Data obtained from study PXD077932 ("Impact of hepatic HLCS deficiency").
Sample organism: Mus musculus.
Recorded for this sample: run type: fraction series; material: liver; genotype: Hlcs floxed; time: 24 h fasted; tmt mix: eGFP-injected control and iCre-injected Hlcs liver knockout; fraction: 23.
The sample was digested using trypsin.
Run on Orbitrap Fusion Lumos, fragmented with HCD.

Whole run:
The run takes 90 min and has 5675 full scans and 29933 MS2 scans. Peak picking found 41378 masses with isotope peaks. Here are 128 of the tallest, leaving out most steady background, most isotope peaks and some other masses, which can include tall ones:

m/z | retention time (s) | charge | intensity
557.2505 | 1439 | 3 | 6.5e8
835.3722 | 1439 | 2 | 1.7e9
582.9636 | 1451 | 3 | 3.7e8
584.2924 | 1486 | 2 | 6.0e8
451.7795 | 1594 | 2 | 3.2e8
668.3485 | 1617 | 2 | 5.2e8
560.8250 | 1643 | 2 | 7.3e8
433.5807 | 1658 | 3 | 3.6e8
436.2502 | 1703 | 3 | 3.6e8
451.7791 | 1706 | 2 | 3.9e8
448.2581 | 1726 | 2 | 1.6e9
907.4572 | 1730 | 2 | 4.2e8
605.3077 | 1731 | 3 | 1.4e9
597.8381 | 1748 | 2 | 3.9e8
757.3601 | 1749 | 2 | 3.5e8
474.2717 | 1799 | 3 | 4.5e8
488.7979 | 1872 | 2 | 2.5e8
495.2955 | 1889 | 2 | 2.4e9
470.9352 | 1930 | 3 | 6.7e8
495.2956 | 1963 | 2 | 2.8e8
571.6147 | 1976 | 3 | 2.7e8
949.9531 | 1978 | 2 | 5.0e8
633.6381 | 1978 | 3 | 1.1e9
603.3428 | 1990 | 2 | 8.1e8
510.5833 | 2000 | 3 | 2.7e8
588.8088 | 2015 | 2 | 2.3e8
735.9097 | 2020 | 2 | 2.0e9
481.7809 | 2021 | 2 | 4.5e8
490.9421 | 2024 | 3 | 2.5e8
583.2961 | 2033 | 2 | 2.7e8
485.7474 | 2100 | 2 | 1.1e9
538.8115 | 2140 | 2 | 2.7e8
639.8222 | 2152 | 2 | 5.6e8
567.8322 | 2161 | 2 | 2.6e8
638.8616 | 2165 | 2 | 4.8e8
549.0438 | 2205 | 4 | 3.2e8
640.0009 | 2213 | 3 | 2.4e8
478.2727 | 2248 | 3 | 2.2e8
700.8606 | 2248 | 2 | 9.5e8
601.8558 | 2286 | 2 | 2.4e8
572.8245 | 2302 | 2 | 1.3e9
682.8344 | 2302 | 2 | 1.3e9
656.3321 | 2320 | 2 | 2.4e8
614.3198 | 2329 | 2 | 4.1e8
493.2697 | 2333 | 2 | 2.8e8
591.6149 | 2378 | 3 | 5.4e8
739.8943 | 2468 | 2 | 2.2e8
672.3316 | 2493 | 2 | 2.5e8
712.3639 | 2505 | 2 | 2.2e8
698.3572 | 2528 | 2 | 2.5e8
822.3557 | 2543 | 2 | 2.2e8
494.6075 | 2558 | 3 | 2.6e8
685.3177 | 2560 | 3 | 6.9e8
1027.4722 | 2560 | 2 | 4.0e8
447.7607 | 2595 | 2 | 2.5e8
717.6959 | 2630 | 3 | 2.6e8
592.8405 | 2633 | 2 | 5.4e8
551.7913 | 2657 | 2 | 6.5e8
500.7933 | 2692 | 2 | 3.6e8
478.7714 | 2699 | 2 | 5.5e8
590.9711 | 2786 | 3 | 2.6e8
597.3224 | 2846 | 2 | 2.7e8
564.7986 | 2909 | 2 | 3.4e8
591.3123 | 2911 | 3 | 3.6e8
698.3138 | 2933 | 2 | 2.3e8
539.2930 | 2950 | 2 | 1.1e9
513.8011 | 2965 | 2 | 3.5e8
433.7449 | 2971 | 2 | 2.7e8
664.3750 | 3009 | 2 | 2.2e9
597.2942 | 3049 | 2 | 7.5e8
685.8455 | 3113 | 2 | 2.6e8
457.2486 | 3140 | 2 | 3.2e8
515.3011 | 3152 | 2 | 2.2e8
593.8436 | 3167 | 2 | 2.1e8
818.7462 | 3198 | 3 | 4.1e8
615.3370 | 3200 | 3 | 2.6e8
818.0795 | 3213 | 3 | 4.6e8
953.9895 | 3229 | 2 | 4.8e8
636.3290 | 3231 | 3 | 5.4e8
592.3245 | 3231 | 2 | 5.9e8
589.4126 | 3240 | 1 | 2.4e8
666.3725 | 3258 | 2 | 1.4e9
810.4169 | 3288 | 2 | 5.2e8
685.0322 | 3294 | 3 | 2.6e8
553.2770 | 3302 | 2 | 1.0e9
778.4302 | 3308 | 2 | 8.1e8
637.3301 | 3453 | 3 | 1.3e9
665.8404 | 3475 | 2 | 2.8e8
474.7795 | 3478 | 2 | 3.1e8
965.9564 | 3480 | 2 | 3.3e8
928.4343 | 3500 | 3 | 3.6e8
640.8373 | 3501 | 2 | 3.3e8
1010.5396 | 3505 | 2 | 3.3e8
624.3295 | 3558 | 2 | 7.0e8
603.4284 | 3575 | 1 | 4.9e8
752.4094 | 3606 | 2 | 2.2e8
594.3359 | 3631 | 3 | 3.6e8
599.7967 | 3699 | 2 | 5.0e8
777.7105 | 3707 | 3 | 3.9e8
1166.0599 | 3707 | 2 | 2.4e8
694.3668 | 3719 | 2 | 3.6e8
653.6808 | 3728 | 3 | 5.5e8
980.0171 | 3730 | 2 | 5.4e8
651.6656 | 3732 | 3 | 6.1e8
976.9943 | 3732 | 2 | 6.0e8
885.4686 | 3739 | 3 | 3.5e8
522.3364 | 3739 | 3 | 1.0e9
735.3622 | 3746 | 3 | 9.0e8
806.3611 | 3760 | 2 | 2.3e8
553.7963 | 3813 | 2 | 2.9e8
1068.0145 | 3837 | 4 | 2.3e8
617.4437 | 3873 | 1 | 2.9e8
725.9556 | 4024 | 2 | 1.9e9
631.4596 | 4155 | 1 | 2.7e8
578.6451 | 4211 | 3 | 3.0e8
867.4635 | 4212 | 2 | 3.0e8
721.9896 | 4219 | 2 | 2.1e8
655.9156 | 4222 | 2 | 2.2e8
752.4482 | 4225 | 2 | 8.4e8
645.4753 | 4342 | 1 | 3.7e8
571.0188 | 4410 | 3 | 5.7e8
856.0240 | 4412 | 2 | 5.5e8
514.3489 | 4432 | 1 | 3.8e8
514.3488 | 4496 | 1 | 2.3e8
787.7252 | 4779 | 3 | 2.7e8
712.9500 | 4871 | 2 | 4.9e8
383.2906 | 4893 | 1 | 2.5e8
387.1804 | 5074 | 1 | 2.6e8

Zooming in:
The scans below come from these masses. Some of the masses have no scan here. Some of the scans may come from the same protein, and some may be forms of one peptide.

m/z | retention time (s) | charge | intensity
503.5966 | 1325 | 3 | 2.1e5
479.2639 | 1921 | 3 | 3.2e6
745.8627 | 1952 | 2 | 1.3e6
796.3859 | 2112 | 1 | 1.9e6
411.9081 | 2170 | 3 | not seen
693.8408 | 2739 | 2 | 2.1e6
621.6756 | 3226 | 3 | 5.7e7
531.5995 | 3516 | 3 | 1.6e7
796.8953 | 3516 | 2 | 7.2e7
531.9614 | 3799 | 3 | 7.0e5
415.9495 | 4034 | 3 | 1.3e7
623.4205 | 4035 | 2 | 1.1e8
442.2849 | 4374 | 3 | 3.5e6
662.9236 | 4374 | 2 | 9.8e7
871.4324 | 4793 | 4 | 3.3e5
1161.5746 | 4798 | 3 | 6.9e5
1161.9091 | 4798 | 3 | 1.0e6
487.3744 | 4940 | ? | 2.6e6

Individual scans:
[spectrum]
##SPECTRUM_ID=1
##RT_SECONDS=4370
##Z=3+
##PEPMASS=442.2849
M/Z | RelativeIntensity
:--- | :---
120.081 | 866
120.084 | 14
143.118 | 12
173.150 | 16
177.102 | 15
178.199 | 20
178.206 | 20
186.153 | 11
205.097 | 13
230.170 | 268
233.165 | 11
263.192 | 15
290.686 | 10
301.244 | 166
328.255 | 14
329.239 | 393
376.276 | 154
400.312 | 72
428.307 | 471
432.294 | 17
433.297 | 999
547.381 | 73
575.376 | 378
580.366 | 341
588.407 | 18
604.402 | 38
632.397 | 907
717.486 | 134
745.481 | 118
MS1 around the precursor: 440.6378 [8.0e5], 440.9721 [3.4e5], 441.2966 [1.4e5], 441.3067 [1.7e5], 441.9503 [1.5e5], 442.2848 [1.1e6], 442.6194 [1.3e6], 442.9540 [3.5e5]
Peptide: [TMT6plex]-VVFGLFGK[TMT6plex] (0.99)
From: Peptidyl-prolyl cis-trans isomerase B (Ppib, P24369)
Labelled peaks: imm(F) (120.081); int(FG-CO) (177.102); int(FG) (205.097); tag ion (230.170); y3++ (290.686); a1+ (301.244); b1+ (329.239); y1+ (376.276); a2+ (400.312); b2+ (428.307); y2+ (433.297); a3+ (547.381); b3+ (575.376); y3+ (580.366); a4+ (604.402); b4+ (632.397); a5+ (717.486); b5+ (745.481)

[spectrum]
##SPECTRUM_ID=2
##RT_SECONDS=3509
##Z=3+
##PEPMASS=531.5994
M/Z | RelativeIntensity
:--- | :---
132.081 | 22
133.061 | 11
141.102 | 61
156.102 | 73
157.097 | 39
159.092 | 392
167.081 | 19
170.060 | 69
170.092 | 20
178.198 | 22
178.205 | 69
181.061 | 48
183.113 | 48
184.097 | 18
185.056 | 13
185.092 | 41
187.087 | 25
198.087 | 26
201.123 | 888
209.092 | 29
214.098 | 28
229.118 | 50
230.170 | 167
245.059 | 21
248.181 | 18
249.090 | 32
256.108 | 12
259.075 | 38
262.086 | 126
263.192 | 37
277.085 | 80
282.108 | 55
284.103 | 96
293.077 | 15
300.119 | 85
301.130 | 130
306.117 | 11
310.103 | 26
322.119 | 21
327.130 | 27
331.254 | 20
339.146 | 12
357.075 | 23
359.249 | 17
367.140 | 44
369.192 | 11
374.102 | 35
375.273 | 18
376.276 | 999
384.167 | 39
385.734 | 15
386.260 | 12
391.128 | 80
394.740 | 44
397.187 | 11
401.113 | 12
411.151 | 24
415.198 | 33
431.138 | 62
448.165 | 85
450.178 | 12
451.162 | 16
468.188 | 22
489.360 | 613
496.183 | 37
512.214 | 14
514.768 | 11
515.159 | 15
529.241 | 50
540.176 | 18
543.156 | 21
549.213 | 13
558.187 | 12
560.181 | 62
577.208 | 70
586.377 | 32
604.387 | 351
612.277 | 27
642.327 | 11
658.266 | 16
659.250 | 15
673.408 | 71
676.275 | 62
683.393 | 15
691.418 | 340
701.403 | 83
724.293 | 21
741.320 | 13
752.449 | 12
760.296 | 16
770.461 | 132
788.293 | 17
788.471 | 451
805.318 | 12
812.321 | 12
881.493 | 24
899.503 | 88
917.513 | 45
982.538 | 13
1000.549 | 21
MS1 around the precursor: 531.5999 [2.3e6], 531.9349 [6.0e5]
Peptide: DIWNM[Oxidation]EPSDLK[TMT6plex] (0.99)
From: Glycogen phosphorylase, liver form (Pygl, Q9ET01)
Labelled peaks: int(PS-CO) (157.097); imm(W) (159.092); int(PS-H2O) (167.081); int(PS) (185.092); a2+ (201.123); b2+ (229.118); tag ion (230.170); int(M[Oxidation]E-CO) (249.090); int(M[Oxidation]E-H2O) (259.075); int(NM[Oxidation]) (262.086); int(M[Oxidation]E) (277.085); int(PSD-H2O) (282.108); int(PSD) (300.119); int(WN) (301.130); y1-NH3+ (359.249); y1+ (376.276); y5-H2O++ (385.734); int(NM[Oxidation]E) (391.128); y5++ (394.740); b3-H2O+ (397.187); b3+ (415.198); int(WNM[Oxidation]) (448.165); y2+ (489.360); b4-NH3+ (512.214); b4+ (529.241); int(WNM[Oxidation]E) (577.208); y3-H2O+ (586.377); y3+ (604.387); b5-CH4SO+ (612.277); b5-H2O+ (658.266); b5-NH3+ (659.250); y4-H2O+ (673.408); b5+ (676.275); y4+ (691.418); b6-CH4SO+ (741.320); y5-H2O+ (770.461); b6-NH3+ (788.293); y5+ (788.471); b6+ (805.318); y6-H2O+ (899.503); y6+ (917.513); y7-CH4SO+ (1000.549)

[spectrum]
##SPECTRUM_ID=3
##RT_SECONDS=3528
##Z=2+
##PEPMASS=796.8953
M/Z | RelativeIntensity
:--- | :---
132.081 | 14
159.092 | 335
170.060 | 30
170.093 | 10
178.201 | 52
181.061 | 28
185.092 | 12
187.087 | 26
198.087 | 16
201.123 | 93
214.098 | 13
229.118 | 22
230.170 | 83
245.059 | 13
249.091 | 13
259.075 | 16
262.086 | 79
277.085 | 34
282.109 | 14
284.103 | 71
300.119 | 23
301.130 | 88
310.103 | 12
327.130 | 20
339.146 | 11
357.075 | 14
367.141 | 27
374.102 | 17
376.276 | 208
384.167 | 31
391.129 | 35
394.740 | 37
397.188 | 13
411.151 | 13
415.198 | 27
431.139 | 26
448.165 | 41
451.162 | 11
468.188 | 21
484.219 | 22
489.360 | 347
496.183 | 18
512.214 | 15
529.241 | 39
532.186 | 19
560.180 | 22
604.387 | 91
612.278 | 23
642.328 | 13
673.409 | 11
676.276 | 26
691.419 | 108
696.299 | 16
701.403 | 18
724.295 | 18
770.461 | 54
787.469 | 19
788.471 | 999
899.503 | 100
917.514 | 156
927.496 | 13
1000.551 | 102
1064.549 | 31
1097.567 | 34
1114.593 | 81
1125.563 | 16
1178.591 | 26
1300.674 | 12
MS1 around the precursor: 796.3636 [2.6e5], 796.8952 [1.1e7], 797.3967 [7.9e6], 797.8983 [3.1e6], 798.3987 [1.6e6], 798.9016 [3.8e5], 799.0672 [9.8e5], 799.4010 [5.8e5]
Same neutral mass as scan 2, in a different charge state and at about the same time. Shared peaks include that scan's b5+, y1+, y2+, y3+, y4+, y5+, y5++ and y6+.
Peptide: DIWNM[Oxidation]EPSDLK[TMT6plex] (0.99)
From: Glycogen phosphorylase, liver form (Pygl, Q9ET01)
Labelled peaks: imm(W) (159.092); int(PS) (185.092); a2+ (201.123); b2+ (229.118); tag ion (230.170); int(M[Oxidation]E-CO) (249.091); int(M[Oxidation]E-H2O) (259.075); int(NM[Oxidation]) (262.086); int(M[Oxidation]E) (277.085); int(PSD-H2O) (282.109); int(PSD) (300.119); int(WN) (301.130); y1+ (376.276); int(NM[Oxidation]E) (391.129); y5++ (394.740); b3-H2O+ (397.188); b3+ (415.198); int(WNM[Oxidation]) (448.165); y2+ (489.360); b4-NH3+ (512.214); b4+ (529.241); y3+ (604.387); b5-CH4SO+ (612.278); y4-H2O+ (673.409); b5+ (676.276); y4+ (691.419); y5-H2O+ (770.461); y5+ (788.471); y6-H2O+ (899.503); y6+ (917.514); y7-CH4SO+ (1000.551); y7+ (1064.549); y8-CH4SO+ (1114.593); y8+ (1178.591); y9-CH4SO+ (1300.674)

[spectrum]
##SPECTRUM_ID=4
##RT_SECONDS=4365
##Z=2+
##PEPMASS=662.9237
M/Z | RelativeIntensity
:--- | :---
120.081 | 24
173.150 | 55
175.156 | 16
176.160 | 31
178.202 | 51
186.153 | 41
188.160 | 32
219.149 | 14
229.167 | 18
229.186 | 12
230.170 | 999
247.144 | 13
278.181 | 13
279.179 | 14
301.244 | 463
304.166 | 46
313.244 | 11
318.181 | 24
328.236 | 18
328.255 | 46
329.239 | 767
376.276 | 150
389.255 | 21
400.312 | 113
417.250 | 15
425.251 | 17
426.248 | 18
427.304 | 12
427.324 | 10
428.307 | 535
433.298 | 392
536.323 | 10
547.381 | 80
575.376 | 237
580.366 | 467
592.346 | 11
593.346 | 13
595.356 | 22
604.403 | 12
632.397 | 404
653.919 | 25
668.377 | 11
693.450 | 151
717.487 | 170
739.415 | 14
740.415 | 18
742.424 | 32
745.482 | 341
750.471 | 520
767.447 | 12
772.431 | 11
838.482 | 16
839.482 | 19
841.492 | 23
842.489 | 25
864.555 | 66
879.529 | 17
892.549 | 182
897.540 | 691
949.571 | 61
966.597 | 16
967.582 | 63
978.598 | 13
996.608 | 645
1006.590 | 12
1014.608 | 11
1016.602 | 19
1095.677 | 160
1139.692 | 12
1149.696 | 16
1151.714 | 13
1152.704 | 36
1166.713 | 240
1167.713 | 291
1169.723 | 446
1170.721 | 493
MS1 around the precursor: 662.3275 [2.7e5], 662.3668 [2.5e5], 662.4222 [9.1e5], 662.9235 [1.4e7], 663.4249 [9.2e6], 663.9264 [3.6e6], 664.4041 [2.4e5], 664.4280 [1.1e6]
The same neutral mass as scan 1, at another charge and at about the same time. Recurring here: scan 1's b1+, b2+, b3+, b4+, b5+, y1+, y2+ and y3+.
Peptide: [TMT6plex]-VVFGLFGK[TMT6plex] (0.99)
From: Peptidyl-prolyl cis-trans isomerase B (Ppib, P24369)
Labelled peaks: imm(F) (120.081); int(VF-CO) (219.149); tag ion (230.170); int(VF) (247.144); a1+ (301.244); int(VFG) (304.166); int(FGL) (318.181); b1+ (329.239); y1+ (376.276); a2+ (400.312); int(VFGL) (417.250); b2+ (428.307); y2+ (433.298); a3+ (547.381); b3+ (575.376); y3+ (580.366); a4+ (604.403); b4+ (632.397); precursor-H2O++ (653.919); y4+ (693.450); a5+ (717.487); b5+ (745.482); y5+ (750.471); a6+ (864.555); b6+ (892.549); y6+ (897.540); b7+ (949.571); y7+ (996.608)

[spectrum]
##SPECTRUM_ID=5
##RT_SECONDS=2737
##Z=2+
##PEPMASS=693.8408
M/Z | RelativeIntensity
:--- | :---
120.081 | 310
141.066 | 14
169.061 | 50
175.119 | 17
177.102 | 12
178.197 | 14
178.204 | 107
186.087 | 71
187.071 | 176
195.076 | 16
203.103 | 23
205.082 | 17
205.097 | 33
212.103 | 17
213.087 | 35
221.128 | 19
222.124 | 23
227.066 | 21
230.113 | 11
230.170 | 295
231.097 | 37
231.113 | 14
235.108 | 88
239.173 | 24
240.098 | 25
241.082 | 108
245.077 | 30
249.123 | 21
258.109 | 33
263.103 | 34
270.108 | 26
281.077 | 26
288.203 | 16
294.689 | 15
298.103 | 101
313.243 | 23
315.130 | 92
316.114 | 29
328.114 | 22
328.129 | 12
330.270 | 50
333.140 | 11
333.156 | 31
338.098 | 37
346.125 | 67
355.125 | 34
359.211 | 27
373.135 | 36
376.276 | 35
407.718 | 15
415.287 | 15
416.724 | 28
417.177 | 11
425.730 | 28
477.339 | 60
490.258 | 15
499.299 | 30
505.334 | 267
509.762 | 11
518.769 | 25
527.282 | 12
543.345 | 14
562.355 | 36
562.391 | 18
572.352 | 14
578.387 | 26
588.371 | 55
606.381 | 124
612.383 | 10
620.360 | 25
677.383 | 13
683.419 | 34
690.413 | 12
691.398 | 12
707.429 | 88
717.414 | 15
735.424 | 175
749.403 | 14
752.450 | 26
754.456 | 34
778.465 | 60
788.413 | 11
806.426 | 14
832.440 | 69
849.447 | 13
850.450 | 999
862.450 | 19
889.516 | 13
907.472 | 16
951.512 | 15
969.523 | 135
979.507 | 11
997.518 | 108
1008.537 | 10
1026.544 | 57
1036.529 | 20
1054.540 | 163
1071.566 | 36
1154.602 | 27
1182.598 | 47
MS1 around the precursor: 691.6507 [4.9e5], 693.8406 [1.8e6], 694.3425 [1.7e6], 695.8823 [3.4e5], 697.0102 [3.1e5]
Peptide: K[TMT6plex]FTEDFGQEG (0.90)
From: Vacuolar protein sorting-associated protein 4B (Vps4b, P46467)
Labelled peaks: imm(F) (120.081); int(FG-CO) (177.102); int(GQ) (186.087); y2-H2O+ (187.071); int(TE-CO) (203.103); y2+ (205.082); int(FG) (205.097); int(TE-H2O) (213.087); int(FT-CO) (221.128); int(ED-H2O) (227.066); int(QE-CO) (230.113); tag ion (230.170); int(TE) (231.097); int(FT-H2O) (231.113); int(DF-CO) (235.108); int(QE-H2O) (240.098); int(ED) (245.077); int(FT) (249.123); int(QE) (258.109); int(DF) (263.103); y3-H2O+ (315.130); y3-NH3+ (316.114); int(TED-H2O) (328.114); a1+ (330.270); y3+ (333.140); int(FGQ) (333.156); int(TED) (346.125); y4-NH3+ (373.135); b5-H2O++ (416.724); b5++ (425.730); a2+ (477.339); b6-H2O++ (490.258); b2+ (505.334); b7-H2O++ (518.769); a3+ (578.387); b3-H2O+ (588.371); b3+ (606.381); a4+ (707.429); b4-H2O+ (717.414); b4+ (735.424); b5-H2O+ (832.440); b5+ (850.450); a6+ (969.523); b6-H2O+ (979.507); b6+ (997.518); a7+ (1026.544); b7-H2O+ (1036.529); b7+ (1054.540); a8+ (1154.602); b8+ (1182.598)

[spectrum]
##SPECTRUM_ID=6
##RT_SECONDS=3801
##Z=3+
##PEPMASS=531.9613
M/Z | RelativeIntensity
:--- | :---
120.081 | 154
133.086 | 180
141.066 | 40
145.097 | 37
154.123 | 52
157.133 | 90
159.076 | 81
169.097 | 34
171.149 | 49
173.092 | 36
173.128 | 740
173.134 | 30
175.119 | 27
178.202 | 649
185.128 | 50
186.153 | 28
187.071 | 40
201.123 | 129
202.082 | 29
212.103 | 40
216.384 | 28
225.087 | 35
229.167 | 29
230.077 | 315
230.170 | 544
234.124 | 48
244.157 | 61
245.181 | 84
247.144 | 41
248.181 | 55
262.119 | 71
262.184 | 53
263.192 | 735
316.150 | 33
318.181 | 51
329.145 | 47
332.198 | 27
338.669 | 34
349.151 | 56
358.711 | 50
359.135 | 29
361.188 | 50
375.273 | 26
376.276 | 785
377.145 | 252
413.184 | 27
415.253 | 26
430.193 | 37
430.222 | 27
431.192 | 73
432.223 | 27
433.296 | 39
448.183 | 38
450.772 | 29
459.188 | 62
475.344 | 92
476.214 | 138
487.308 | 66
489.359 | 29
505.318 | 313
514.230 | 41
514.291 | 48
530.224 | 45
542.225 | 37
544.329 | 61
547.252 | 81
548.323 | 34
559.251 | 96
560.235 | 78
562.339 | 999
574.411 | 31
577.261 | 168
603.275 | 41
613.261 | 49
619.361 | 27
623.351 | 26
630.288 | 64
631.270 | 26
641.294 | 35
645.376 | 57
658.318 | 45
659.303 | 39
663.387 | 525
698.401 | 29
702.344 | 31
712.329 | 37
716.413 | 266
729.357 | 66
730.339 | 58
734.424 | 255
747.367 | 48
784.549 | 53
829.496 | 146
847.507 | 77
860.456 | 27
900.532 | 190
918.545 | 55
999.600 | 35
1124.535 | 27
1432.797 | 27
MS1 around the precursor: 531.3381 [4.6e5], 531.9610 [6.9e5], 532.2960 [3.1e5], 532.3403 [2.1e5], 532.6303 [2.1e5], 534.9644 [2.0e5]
Peptide: TVDNFVALATGEK[TMT6plex] (0.99)
From: Peptidyl-prolyl cis-trans isomerase B (Ppib, P24369)
Labelled peaks: imm(F) (120.081); int(TG-H2O) (141.066); int(AT-CO) (145.097); int(AL-CO) (157.133); int(TG) (159.076); int(AT) (173.092); a2+ (173.128); int(AL) (185.128); int(GE) (187.071); b2+ (201.123); int(DN-CO) (202.082); int(DN) (230.077); tag ion (230.170); int(NF-CO) (234.124); y2-H2O++ (244.157); int(FV) (247.144); int(NF) (262.119); b3+ (316.150); int(FVA) (318.181); int(VDN) (329.145); y4++ (332.198); y5-H2O++ (358.711); int(NFV) (361.188); y1+ (376.276); int(DNF) (377.145); y6-H2O++ (415.253); b4+ (430.193); int(NFVA) (432.223); y7-H2O++ (450.772); int(VDNF) (476.214); y2-H2O+ (487.308); y2+ (505.318); y3-H2O+ (544.329); b5-H2O+ (559.251); b5-NH3+ (560.235); y3+ (562.339); b5+ (577.261); y4-H2O+ (645.376); b6-H2O+ (658.318); b6-NH3+ (659.303); y4+ (663.387); y5-H2O+ (716.413); b7-H2O+ (729.357); b7-NH3+ (730.339); y5+ (734.424); b7+ (747.367); y6-H2O+ (829.496); y6+ (847.507); b8+ (860.456); y7-H2O+ (900.532); y7+ (918.545); y8-H2O+ (999.600)

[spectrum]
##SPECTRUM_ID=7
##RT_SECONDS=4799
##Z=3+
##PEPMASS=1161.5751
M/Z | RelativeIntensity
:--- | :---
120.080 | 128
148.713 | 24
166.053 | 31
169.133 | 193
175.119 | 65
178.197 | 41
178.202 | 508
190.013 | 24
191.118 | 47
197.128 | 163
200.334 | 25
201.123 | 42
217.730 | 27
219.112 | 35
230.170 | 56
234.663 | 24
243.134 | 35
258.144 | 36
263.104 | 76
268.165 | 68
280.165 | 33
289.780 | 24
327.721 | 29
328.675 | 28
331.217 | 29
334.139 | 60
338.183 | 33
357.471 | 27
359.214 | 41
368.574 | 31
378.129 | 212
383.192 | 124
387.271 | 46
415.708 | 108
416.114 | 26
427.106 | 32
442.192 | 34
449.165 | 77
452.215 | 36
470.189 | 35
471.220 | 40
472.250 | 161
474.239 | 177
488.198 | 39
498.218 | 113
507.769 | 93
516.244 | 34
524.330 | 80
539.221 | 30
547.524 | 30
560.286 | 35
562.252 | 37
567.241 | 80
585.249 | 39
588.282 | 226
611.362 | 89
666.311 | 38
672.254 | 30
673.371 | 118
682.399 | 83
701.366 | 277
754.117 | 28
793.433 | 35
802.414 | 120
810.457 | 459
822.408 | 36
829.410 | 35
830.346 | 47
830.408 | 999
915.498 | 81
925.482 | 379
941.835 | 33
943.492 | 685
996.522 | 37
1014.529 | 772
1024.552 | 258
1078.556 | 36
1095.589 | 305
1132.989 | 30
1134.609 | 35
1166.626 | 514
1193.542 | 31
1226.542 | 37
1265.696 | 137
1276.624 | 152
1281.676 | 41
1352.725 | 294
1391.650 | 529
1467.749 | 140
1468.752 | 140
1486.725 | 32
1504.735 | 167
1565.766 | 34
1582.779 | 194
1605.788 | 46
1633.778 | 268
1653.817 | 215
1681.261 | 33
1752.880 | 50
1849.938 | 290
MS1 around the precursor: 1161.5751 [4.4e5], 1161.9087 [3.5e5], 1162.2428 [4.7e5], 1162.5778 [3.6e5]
Peptide: [TMT6plex]-EDNIELAFDDLEPVADDSVAAVDQASHLVR (0.99)
From: Unconventional myosin-XVIIIa (Myo18a, Q9JMH9)
Labelled peaks: imm(F) (120.080); int(PV-CO) (169.133); y1+ (175.119); int(AF-CO) (191.118); int(PV) (197.128); int(AF) (219.112); tag ion (230.170); int(IE) (243.134); int(SVA) (258.144); int(FD) (263.104); int(PVA) (268.165); a1+ (331.217); int(AFD) (334.139); int(SHL) (338.183); b1+ (359.214); int(FDD) (378.129); int(PVAD) (383.192); y3+ (387.271); int(AFDD) (449.165); b2+ (474.239); int(PVADD) (498.218); y4+ (524.330); a3+ (560.286); int(PVADDS) (585.249); b3+ (588.282); y5+ (611.362); a4+ (673.371); y6+ (682.399); b4+ (701.366); y7-NH3+ (793.433); a5+ (802.414); y7+ (810.457); b5+ (830.408); a6+ (915.498); y8+ (925.482); b6+ (943.492); b7-H2O+ (996.522); b7+ (1014.529); y9+ (1024.552); y10-NH3+ (1078.556); y10+ (1095.589); y11+ (1166.626); y12+ (1265.696); b9+ (1276.624); y13+ (1352.725); b10+ (1391.650); y14+ (1467.749); y14+ iso1 (1468.752); b11-H2O+ (1486.725); b11+ (1504.735); y15-NH3+ (1565.766); y15+ (1582.779); a12+ (1605.788); b12+ (1633.778); y16+ (1653.817); y17+ (1752.880); y18+ (1849.938)

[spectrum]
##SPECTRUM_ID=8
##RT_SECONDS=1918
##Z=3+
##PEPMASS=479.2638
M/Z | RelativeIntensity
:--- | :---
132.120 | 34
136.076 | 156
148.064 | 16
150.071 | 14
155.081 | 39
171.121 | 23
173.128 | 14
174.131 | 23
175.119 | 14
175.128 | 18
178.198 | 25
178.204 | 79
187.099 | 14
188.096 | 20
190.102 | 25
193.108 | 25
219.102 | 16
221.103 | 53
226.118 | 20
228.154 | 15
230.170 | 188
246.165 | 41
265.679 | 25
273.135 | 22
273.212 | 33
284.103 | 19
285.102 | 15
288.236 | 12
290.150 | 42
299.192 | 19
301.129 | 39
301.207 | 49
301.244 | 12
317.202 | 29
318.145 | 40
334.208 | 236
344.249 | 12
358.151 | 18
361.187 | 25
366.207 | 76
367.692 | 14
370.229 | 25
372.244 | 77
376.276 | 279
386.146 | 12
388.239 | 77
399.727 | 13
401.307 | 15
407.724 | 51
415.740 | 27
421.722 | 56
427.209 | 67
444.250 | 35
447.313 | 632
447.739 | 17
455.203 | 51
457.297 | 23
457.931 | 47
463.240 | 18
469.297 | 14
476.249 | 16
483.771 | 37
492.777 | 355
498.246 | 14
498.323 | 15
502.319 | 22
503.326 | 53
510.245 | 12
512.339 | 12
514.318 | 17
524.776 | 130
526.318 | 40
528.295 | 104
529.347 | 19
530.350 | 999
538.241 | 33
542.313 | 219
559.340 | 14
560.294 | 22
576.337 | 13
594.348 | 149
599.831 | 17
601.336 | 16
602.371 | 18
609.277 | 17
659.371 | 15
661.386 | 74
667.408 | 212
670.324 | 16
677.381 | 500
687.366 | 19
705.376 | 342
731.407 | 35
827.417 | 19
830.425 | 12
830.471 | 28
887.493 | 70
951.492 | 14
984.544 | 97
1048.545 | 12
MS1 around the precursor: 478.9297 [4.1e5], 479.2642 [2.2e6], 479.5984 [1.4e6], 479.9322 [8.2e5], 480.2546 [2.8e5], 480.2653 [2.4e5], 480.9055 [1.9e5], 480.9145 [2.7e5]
Peptide: unidentified

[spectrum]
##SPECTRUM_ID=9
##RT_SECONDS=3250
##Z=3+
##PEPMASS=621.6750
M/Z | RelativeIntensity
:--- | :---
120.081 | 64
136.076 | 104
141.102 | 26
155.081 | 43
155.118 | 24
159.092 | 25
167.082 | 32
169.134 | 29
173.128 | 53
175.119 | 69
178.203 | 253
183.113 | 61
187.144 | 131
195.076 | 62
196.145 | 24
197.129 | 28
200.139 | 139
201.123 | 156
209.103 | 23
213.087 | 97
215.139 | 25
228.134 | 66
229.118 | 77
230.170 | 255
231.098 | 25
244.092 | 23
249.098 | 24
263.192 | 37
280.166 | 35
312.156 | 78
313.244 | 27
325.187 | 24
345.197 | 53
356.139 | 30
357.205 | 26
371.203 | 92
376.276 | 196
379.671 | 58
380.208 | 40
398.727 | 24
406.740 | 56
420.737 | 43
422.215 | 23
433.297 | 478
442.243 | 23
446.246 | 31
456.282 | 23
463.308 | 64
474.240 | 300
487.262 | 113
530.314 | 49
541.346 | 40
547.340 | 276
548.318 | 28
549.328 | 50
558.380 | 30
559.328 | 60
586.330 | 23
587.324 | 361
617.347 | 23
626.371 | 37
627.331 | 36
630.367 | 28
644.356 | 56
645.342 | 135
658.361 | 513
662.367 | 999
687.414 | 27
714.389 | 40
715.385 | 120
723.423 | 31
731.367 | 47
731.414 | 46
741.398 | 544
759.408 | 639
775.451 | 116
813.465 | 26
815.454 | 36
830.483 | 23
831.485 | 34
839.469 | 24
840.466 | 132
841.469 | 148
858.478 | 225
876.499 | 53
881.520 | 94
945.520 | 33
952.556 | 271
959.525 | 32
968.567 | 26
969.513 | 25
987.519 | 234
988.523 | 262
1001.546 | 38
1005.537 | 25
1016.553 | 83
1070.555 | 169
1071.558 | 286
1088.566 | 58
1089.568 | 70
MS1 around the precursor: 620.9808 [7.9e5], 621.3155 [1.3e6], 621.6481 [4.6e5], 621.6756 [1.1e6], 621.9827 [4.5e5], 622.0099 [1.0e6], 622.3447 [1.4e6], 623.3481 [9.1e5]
Peptide: [TMT6plex]-DEIATVETIN[Deamidated]NGK[TMT6plex] (0.75); else [TMT6plex]-DEIATVETINN[Deamidated]GK[TMT6plex] (0.25)
From: 4-trimethylaminobutyraldehyde dehydrogenase (Aldh9a1, Q9JLJ2)
Labelled peaks, assuming the first: int(TV-CO) (173.128); int(TV-H2O) (183.113); int(TI-CO) (187.144); int(TI-H2O) (197.129); int(TV) (201.123); int(ET-H2O) (213.087); int(TI) (215.139); int(VE) (229.118); tag ion (230.170); int(ET) (231.098); b1+ (345.197); y1+ (376.276); y2+ (433.297); a2+ (446.246); b2+ (474.240); y3-NH3+ (530.314); y3+ (547.340); a3+ (559.328); b3+ (587.324); a4+ (630.367); y4-H2O+ (644.356); y4-NH3+ (645.342); b4+ (658.361); y4+ (662.367); a5+ (731.414); b5-H2O+ (741.398); b5+ (759.408); y5+ (775.451); a6+ (830.483); b6-H2O+ (840.466); b6+ (858.478); y6+ (876.499); a7+ (959.525); b7-H2O+ (969.513); b7+ (987.519); y7-NH3+ (988.523); y7+ (1005.537); b8-H2O+ (1070.555); b8+ (1088.566); b8+ iso1 (1089.568)

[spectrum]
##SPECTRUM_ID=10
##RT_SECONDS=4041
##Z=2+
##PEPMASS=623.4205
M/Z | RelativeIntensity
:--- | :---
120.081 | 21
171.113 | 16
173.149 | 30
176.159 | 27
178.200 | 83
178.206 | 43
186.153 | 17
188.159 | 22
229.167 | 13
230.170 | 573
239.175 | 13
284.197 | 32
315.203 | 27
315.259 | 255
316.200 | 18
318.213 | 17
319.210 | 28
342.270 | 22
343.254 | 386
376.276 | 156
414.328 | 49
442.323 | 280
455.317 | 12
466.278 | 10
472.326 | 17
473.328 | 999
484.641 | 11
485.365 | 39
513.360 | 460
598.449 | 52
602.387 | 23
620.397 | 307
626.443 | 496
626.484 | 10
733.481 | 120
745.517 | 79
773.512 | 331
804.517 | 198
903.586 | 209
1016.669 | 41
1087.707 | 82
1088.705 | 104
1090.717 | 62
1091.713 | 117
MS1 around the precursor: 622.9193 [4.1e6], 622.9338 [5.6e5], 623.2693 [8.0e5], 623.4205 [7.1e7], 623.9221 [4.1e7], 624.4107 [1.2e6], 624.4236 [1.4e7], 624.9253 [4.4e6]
Peptide: [TMT6plex]-IVALFPK[TMT6plex] (0.99)
From: Glycogen phosphorylase, liver form (Pygl, Q9ET01)
Labelled peaks: imm(F) (120.081); int(VA) (171.113); tag ion (230.170); int(VAL) (284.197); a1+ (315.259); b1+ (343.254); y1+ (376.276); a2+ (414.328); b2+ (442.323); y2-H2O+ (455.317); y2+ (473.328); a3+ (485.365); b3+ (513.360); a4+ (598.449); y3-H2O+ (602.387); y3+ (620.397); b4+ (626.443); y4+ (733.481); a5+ (745.517); b5+ (773.512); y5+ (804.517); y6+ (903.586)

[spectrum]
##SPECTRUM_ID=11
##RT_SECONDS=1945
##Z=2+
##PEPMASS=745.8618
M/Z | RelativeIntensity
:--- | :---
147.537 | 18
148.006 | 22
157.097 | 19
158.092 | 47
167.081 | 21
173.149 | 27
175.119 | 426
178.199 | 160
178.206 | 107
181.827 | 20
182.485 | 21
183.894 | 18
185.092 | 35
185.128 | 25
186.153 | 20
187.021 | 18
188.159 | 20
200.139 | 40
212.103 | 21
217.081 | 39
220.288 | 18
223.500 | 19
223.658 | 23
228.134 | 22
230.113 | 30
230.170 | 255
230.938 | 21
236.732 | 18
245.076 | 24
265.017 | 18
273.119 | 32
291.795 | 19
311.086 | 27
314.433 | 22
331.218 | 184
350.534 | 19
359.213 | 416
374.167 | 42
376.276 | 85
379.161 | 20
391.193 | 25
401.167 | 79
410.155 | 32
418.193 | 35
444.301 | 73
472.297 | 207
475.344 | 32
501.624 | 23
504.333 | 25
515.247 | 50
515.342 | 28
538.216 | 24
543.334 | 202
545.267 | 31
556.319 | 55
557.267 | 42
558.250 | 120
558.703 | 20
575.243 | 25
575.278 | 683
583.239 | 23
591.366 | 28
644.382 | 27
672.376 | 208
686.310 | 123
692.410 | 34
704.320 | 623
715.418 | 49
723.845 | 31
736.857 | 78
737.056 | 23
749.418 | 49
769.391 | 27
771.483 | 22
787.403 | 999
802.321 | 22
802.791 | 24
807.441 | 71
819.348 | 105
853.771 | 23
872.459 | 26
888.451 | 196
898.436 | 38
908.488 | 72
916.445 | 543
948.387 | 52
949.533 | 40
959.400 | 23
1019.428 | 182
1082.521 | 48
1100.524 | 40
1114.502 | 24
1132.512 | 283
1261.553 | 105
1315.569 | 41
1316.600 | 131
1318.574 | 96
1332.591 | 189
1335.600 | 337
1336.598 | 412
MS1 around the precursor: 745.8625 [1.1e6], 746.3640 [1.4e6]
Peptide: [TMT6plex]-ELAEDEPSTDR (0.99)
From: Hepatoma-derived growth factor-related protein 2 (Hdgfl2, Q3UMU9)
Labelled peaks: int(PS-CO) (157.097); y1-NH3+ (158.092); int(PS-H2O) (167.081); y1+ (175.119); int(PS) (185.092); int(LA) (185.128); int(TD) (217.081); tag ion (230.170); int(ED) (245.076); y2-NH3+ (273.119); a1+ (331.218); b1+ (359.213); y3-NH3+ (374.167); y3+ (391.193); int(PSTD) (401.167); a2+ (444.301); b2+ (472.297); a3+ (515.342); b3+ (543.334); y5-H2O+ (557.267); y5-NH3+ (558.250); y5+ (575.278); a4+ (644.382); b4+ (672.376); y6-H2O+ (686.310); y6+ (704.320); precursor-H2O++ (736.857); b5-H2O+ (769.391); b5+ (787.403); y7-NH3+ (802.321); y7+ (819.348); a6+ (888.451); b6-H2O+ (898.436); b6+ (916.445); y8+ (948.387); y9+ (1019.428); b8-H2O+ (1082.521); b8+ (1100.524); y10-H2O+ (1114.502); y10+ (1132.512); b10+ (1316.600)

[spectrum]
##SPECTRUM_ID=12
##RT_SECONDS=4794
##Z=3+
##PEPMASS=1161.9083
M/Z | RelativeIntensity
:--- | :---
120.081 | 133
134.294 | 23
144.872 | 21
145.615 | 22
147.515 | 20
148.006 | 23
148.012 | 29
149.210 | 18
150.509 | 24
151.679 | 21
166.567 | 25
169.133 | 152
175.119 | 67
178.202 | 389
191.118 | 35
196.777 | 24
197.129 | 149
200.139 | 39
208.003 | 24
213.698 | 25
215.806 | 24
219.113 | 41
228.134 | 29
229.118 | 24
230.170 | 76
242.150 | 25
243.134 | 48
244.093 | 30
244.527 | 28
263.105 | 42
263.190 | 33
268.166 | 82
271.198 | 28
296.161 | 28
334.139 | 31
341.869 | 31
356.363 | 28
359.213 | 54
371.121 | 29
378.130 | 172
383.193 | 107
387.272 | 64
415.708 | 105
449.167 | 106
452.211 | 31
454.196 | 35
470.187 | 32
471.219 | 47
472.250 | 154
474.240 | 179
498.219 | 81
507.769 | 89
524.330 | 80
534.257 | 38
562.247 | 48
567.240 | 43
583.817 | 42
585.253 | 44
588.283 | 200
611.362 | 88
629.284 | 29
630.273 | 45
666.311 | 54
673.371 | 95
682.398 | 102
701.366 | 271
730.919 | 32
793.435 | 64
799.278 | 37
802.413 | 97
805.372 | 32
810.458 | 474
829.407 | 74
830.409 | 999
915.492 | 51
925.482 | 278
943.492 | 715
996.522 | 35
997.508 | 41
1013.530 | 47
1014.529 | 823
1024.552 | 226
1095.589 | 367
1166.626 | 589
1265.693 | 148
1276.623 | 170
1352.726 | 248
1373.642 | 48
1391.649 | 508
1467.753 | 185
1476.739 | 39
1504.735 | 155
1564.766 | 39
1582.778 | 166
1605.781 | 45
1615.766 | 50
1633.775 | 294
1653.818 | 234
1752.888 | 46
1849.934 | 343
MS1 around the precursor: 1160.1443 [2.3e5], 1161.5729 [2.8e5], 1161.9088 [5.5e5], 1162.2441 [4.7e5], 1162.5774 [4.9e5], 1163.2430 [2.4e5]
Peptide: [TMT6plex]-EDNIELAFDDLEPVADDSVAAVDQASHLVR isolated at M+1 (0.99)
From: Unconventional myosin-XVIIIa (Myo18a, Q9JMH9)
Labelled peaks: imm(F) (120.081); int(PV-CO) (169.133); y1+ (175.119); int(AF-CO) (191.118); int(PV) (197.129); int(NI-CO) (200.139); int(AF) (219.113); int(NI) (228.134); int(DL) (229.118); tag ion (230.170); int(VAA) (242.150); int(IE) (243.134); int(DQ) (244.093); int(PVA) (268.166); int(AFD) (334.139); b1+ (359.213); int(FDD) (378.130); int(PVAD) (383.193); y3+ (387.272); int(AFDD) (449.167); b2+ (474.240); int(PVADD) (498.219); y4+ (524.330); y11++ (583.817); int(PVADDS) (585.253); b3+ (588.283); y5+ (611.362); a4+ (673.371); y6+ (682.398); b4+ (701.366); y7-NH3+ (793.435); a5+ (802.413); y7+ (810.458); b5+ (830.409); a6+ (915.492); y8+ (925.482); b6+ (943.492); b7-H2O+ (996.522); b7-NH3+ (997.508); b7+ (1014.529); y9+ (1024.552); y10+ (1095.589); y11+ (1166.626); y12+ (1265.693); b9+ (1276.623); y13+ (1352.726); b10-H2O+ (1373.642); b10+ (1391.649); y14+ (1467.753); a11+ (1476.739); b11+ (1504.735); y15-H2O+ (1564.766); y15+ (1582.778); a12+ (1605.781); b12-H2O+ (1615.766); b12+ (1633.775); y16+ (1653.818); y17+ (1752.888); y18+ (1849.934)

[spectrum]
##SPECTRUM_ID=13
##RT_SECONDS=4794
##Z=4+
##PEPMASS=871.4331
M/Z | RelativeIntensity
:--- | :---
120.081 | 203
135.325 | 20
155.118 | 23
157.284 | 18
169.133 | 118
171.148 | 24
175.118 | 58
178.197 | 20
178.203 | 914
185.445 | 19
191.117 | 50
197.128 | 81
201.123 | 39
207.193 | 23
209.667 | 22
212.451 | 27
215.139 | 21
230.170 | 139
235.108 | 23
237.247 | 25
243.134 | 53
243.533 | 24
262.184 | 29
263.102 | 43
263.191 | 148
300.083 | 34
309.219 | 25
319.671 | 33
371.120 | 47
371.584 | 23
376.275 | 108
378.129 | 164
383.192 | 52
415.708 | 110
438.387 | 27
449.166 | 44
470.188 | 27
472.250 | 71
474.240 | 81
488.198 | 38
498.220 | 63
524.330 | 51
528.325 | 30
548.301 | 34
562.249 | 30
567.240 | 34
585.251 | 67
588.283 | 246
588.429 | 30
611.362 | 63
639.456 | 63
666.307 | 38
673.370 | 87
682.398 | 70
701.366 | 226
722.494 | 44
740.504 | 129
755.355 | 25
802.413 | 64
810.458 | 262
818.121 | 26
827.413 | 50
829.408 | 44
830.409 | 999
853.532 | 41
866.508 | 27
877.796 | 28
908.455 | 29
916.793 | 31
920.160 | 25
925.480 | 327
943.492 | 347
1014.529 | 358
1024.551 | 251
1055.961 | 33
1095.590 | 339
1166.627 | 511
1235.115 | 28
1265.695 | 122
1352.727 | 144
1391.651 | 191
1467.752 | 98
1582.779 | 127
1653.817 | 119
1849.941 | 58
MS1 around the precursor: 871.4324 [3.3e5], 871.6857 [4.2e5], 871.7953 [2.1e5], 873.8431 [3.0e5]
Same neutral mass as scan 7, in a different charge state and at about the same time. Shared peaks include that scan's y10+, y11+, y12+, y13+, y14+, y15+, y16+ and y18+.
Peptide: [TMT6plex]-EDNIELAFDDLEPVADDSVAAVDQASHLVR (0.99)
From: Unconventional myosin-XVIIIa (Myo18a, Q9JMH9)
Labelled peaks: imm(F) (120.081); int(PV-CO) (169.133); y1+ (175.118); int(PV) (197.128); int(IE-CO) (215.139); tag ion (230.170); int(FD-CO) (235.108); int(IE) (243.134); int(FD) (263.102); int(FDD) (378.129); int(PVAD) (383.192); int(AFDD) (449.166); b2+ (474.240); int(PVADD) (498.220); y4+ (524.330); y10++ (548.301); int(PVADDS) (585.251); b3+ (588.283); y5+ (611.362); a4+ (673.370); y6+ (682.398); b4+ (701.366); a5+ (802.413); y7+ (810.458); y16++ (827.413); b5+ (830.409); y8-NH3+ (908.455); y8+ (925.480); b6+ (943.492); b7+ (1014.529); y9+ (1024.551); y10+ (1095.590); y11+ (1166.627); y12+ (1265.695); y13+ (1352.727); b10+ (1391.651); y14+ (1467.752); y15+ (1582.779); y16+ (1653.817); y18+ (1849.941)

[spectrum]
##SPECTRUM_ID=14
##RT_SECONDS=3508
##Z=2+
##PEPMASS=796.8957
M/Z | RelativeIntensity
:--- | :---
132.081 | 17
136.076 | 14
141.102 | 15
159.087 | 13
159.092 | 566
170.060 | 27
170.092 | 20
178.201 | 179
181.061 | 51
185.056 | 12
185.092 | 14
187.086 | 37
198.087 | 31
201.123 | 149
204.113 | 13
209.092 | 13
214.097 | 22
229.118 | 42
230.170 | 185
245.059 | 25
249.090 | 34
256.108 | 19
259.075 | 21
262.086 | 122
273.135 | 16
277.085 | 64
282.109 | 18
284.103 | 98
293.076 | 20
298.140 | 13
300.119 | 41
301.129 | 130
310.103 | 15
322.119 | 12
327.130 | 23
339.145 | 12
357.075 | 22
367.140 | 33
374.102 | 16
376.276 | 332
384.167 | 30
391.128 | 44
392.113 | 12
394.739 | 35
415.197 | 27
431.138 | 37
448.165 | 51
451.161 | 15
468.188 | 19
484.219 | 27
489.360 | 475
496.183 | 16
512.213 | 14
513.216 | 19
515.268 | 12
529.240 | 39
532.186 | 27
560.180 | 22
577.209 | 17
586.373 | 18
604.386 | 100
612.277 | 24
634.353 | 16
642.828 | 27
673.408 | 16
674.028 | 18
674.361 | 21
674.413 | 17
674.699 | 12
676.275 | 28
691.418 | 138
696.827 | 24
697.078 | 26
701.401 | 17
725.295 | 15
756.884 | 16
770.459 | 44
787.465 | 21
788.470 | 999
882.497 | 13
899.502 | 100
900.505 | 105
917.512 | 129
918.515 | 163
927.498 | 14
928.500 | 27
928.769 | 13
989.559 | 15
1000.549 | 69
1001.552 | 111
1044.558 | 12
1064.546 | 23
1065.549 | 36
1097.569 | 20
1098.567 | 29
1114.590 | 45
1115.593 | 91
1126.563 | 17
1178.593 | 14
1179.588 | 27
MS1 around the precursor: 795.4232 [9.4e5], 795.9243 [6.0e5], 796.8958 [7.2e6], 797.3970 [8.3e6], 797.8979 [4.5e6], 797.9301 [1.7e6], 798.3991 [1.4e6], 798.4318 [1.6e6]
The same neutral mass as scan 2, at another charge and at about the same time. Recurring here: that scan's b5+, y1+, y2+, y3+, y4+, y5+, y5++ and y6+.
Peptide: DIWNM[Oxidation]EPSDLK[TMT6plex] (0.99)
From: Glycogen phosphorylase, liver form (Pygl, Q9ET01)
Labelled peaks: imm(W) (159.092); int(PS) (185.092); a2+ (201.123); b2+ (229.118); tag ion (230.170); int(M[Oxidation]E-CO) (249.090); int(M[Oxidation]E-H2O) (259.075); int(NM[Oxidation]) (262.086); int(WN-CO) (273.135); int(M[Oxidation]E) (277.085); int(PSD-H2O) (282.109); int(PSD) (300.119); int(WN) (301.129); y1+ (376.276); int(NM[Oxidation]E) (391.128); y5++ (394.739); b3+ (415.197); int(WNM[Oxidation]) (448.165); y2+ (489.360); b4-NH3+ (512.213); b4+ (529.240); int(WNM[Oxidation]E) (577.209); y3-H2O+ (586.373); y3+ (604.386); b5-CH4SO+ (612.277); y4-H2O+ (673.408); b5+ (676.275); y4+ (691.418); y5-H2O+ (770.459); y5+ (788.470); y6-H2O+ (899.502); y6-H2O+ iso1 (900.505); y6+ (917.512); y7-CH4SO+ (1000.549); y7+ (1064.546); y8-CH4SO+ (1114.590); y8+ (1178.593)

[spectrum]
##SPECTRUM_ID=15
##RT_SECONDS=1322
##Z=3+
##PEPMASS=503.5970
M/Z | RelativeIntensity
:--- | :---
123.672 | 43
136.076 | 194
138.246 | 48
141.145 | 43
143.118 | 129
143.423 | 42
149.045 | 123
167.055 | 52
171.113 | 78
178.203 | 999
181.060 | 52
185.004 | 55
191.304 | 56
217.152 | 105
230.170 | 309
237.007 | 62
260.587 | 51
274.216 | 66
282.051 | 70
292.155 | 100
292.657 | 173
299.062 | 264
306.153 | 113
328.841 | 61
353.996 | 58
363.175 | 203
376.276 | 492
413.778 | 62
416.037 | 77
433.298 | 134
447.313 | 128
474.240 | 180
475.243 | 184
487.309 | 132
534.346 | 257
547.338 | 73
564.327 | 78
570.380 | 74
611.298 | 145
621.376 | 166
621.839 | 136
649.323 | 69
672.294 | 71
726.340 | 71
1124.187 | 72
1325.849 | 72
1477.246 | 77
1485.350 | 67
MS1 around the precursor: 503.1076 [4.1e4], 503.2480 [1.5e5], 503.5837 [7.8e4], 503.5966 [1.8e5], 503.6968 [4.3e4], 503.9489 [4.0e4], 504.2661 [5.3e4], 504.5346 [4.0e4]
Peptide: [TMT6plex]-EDHNYSSAK[TMT6plex] (0.99)
From: Forkhead box protein N3 (Foxn3, Q499D0)
Labelled peaks: imm(Y) (136.076); tag ion (230.170); b3++ (306.153); b4++ (363.175); y1+ (376.276); y2+ (447.313); b2+ (474.240); y3+ (534.346); b3+ (611.298); y4+ (621.376)

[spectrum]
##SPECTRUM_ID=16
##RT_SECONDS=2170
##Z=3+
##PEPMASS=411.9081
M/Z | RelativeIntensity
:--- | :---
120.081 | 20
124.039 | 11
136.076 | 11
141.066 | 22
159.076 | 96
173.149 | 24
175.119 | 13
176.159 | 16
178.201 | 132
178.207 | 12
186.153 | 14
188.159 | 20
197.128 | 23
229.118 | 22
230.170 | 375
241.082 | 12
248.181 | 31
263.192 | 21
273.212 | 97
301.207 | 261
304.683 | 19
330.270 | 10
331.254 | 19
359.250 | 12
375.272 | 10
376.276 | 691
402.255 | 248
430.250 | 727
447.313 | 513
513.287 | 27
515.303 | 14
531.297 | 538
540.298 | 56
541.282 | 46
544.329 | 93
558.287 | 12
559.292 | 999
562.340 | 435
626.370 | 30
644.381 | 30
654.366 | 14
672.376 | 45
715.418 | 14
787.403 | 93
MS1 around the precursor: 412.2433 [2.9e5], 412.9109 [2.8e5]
Peptide: [TMT6plex]-AEEIDAK[TMT6plex] (0.99)
From: V-type proton ATPase subunit E 1 (Atp6v1e1, P50518) (or a close relative)
Labelled peaks: int(ID) (229.118); tag ion (230.170); a1+ (273.212); b1+ (301.207); y1-NH3+ (359.250); y1+ (376.276); a2+ (402.255); b2+ (430.250); y2+ (447.313); a3+ (531.297); b3-H2O+ (541.282); y3-H2O+ (544.329); b3+ (559.292); y3+ (562.340); a4+ (644.381); b4-H2O+ (654.366); b4+ (672.376); b5+ (787.403)

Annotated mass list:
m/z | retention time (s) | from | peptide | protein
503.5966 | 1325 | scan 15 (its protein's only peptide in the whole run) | [TMT6plex]-EDHNYSSAK[TMT6plex] | Foxn3 (rests on one peptide)
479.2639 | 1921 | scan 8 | unknown | -
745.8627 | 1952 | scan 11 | [TMT6plex]-ELAEDEPSTDR | Hdgfl2
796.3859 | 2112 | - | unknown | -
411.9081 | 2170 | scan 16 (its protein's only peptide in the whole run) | [TMT6plex]-AEEIDAK[TMT6plex] | Atp6v1e1 (or a close relative) (rests on one peptide)
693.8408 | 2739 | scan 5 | K[TMT6plex]FTEDFGQEG | Vps4b
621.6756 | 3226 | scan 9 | [TMT6plex]-DEIATVETIN[Deamidated]NGK[TMT6plex] (site uncertain) | Aldh9a1
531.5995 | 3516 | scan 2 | DIWNM[Oxidation]EPSDLK[TMT6plex] | Pygl
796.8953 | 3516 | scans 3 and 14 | DIWNM[Oxidation]EPSDLK[TMT6plex] | Pygl
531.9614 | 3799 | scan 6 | TVDNFVALATGEK[TMT6plex] | Ppib
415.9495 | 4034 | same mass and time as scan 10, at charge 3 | [TMT6plex]-IVALFPK[TMT6plex] | Pygl
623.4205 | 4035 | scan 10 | [TMT6plex]-IVALFPK[TMT6plex] | Pygl
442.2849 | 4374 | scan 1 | [TMT6plex]-VVFGLFGK[TMT6plex] | Ppib
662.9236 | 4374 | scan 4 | [TMT6plex]-VVFGLFGK[TMT6plex] | Ppib
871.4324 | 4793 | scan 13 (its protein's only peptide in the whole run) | [TMT6plex]-EDNIELAFDDLEPVADDSVAAVDQASHLVR | Myo18a (rests on one peptide)
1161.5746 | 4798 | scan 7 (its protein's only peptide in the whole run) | [TMT6plex]-EDNIELAFDDLEPVADDSVAAVDQASHLVR | Myo18a (rests on one peptide)
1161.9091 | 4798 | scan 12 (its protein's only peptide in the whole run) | [TMT6plex]-EDNIELAFDDLEPVADDSVAAVDQASHLVR isolated at M+1 | Myo18a (rests on one peptide)
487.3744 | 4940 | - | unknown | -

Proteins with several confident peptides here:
- Scans 1, 4 and 6: 2 peptides of Peptidyl-prolyl cis-trans isomerase B (Ppib, P24369). These scans cover residues 60-67 and 72-84 of its 216 residues.
- Scans 2, 3, 10 and 14: 2 peptides of Glycogen phosphorylase, liver form (Pygl, Q9ET01). These scans cover residues 415-421 and 824-834 of its 850 residues.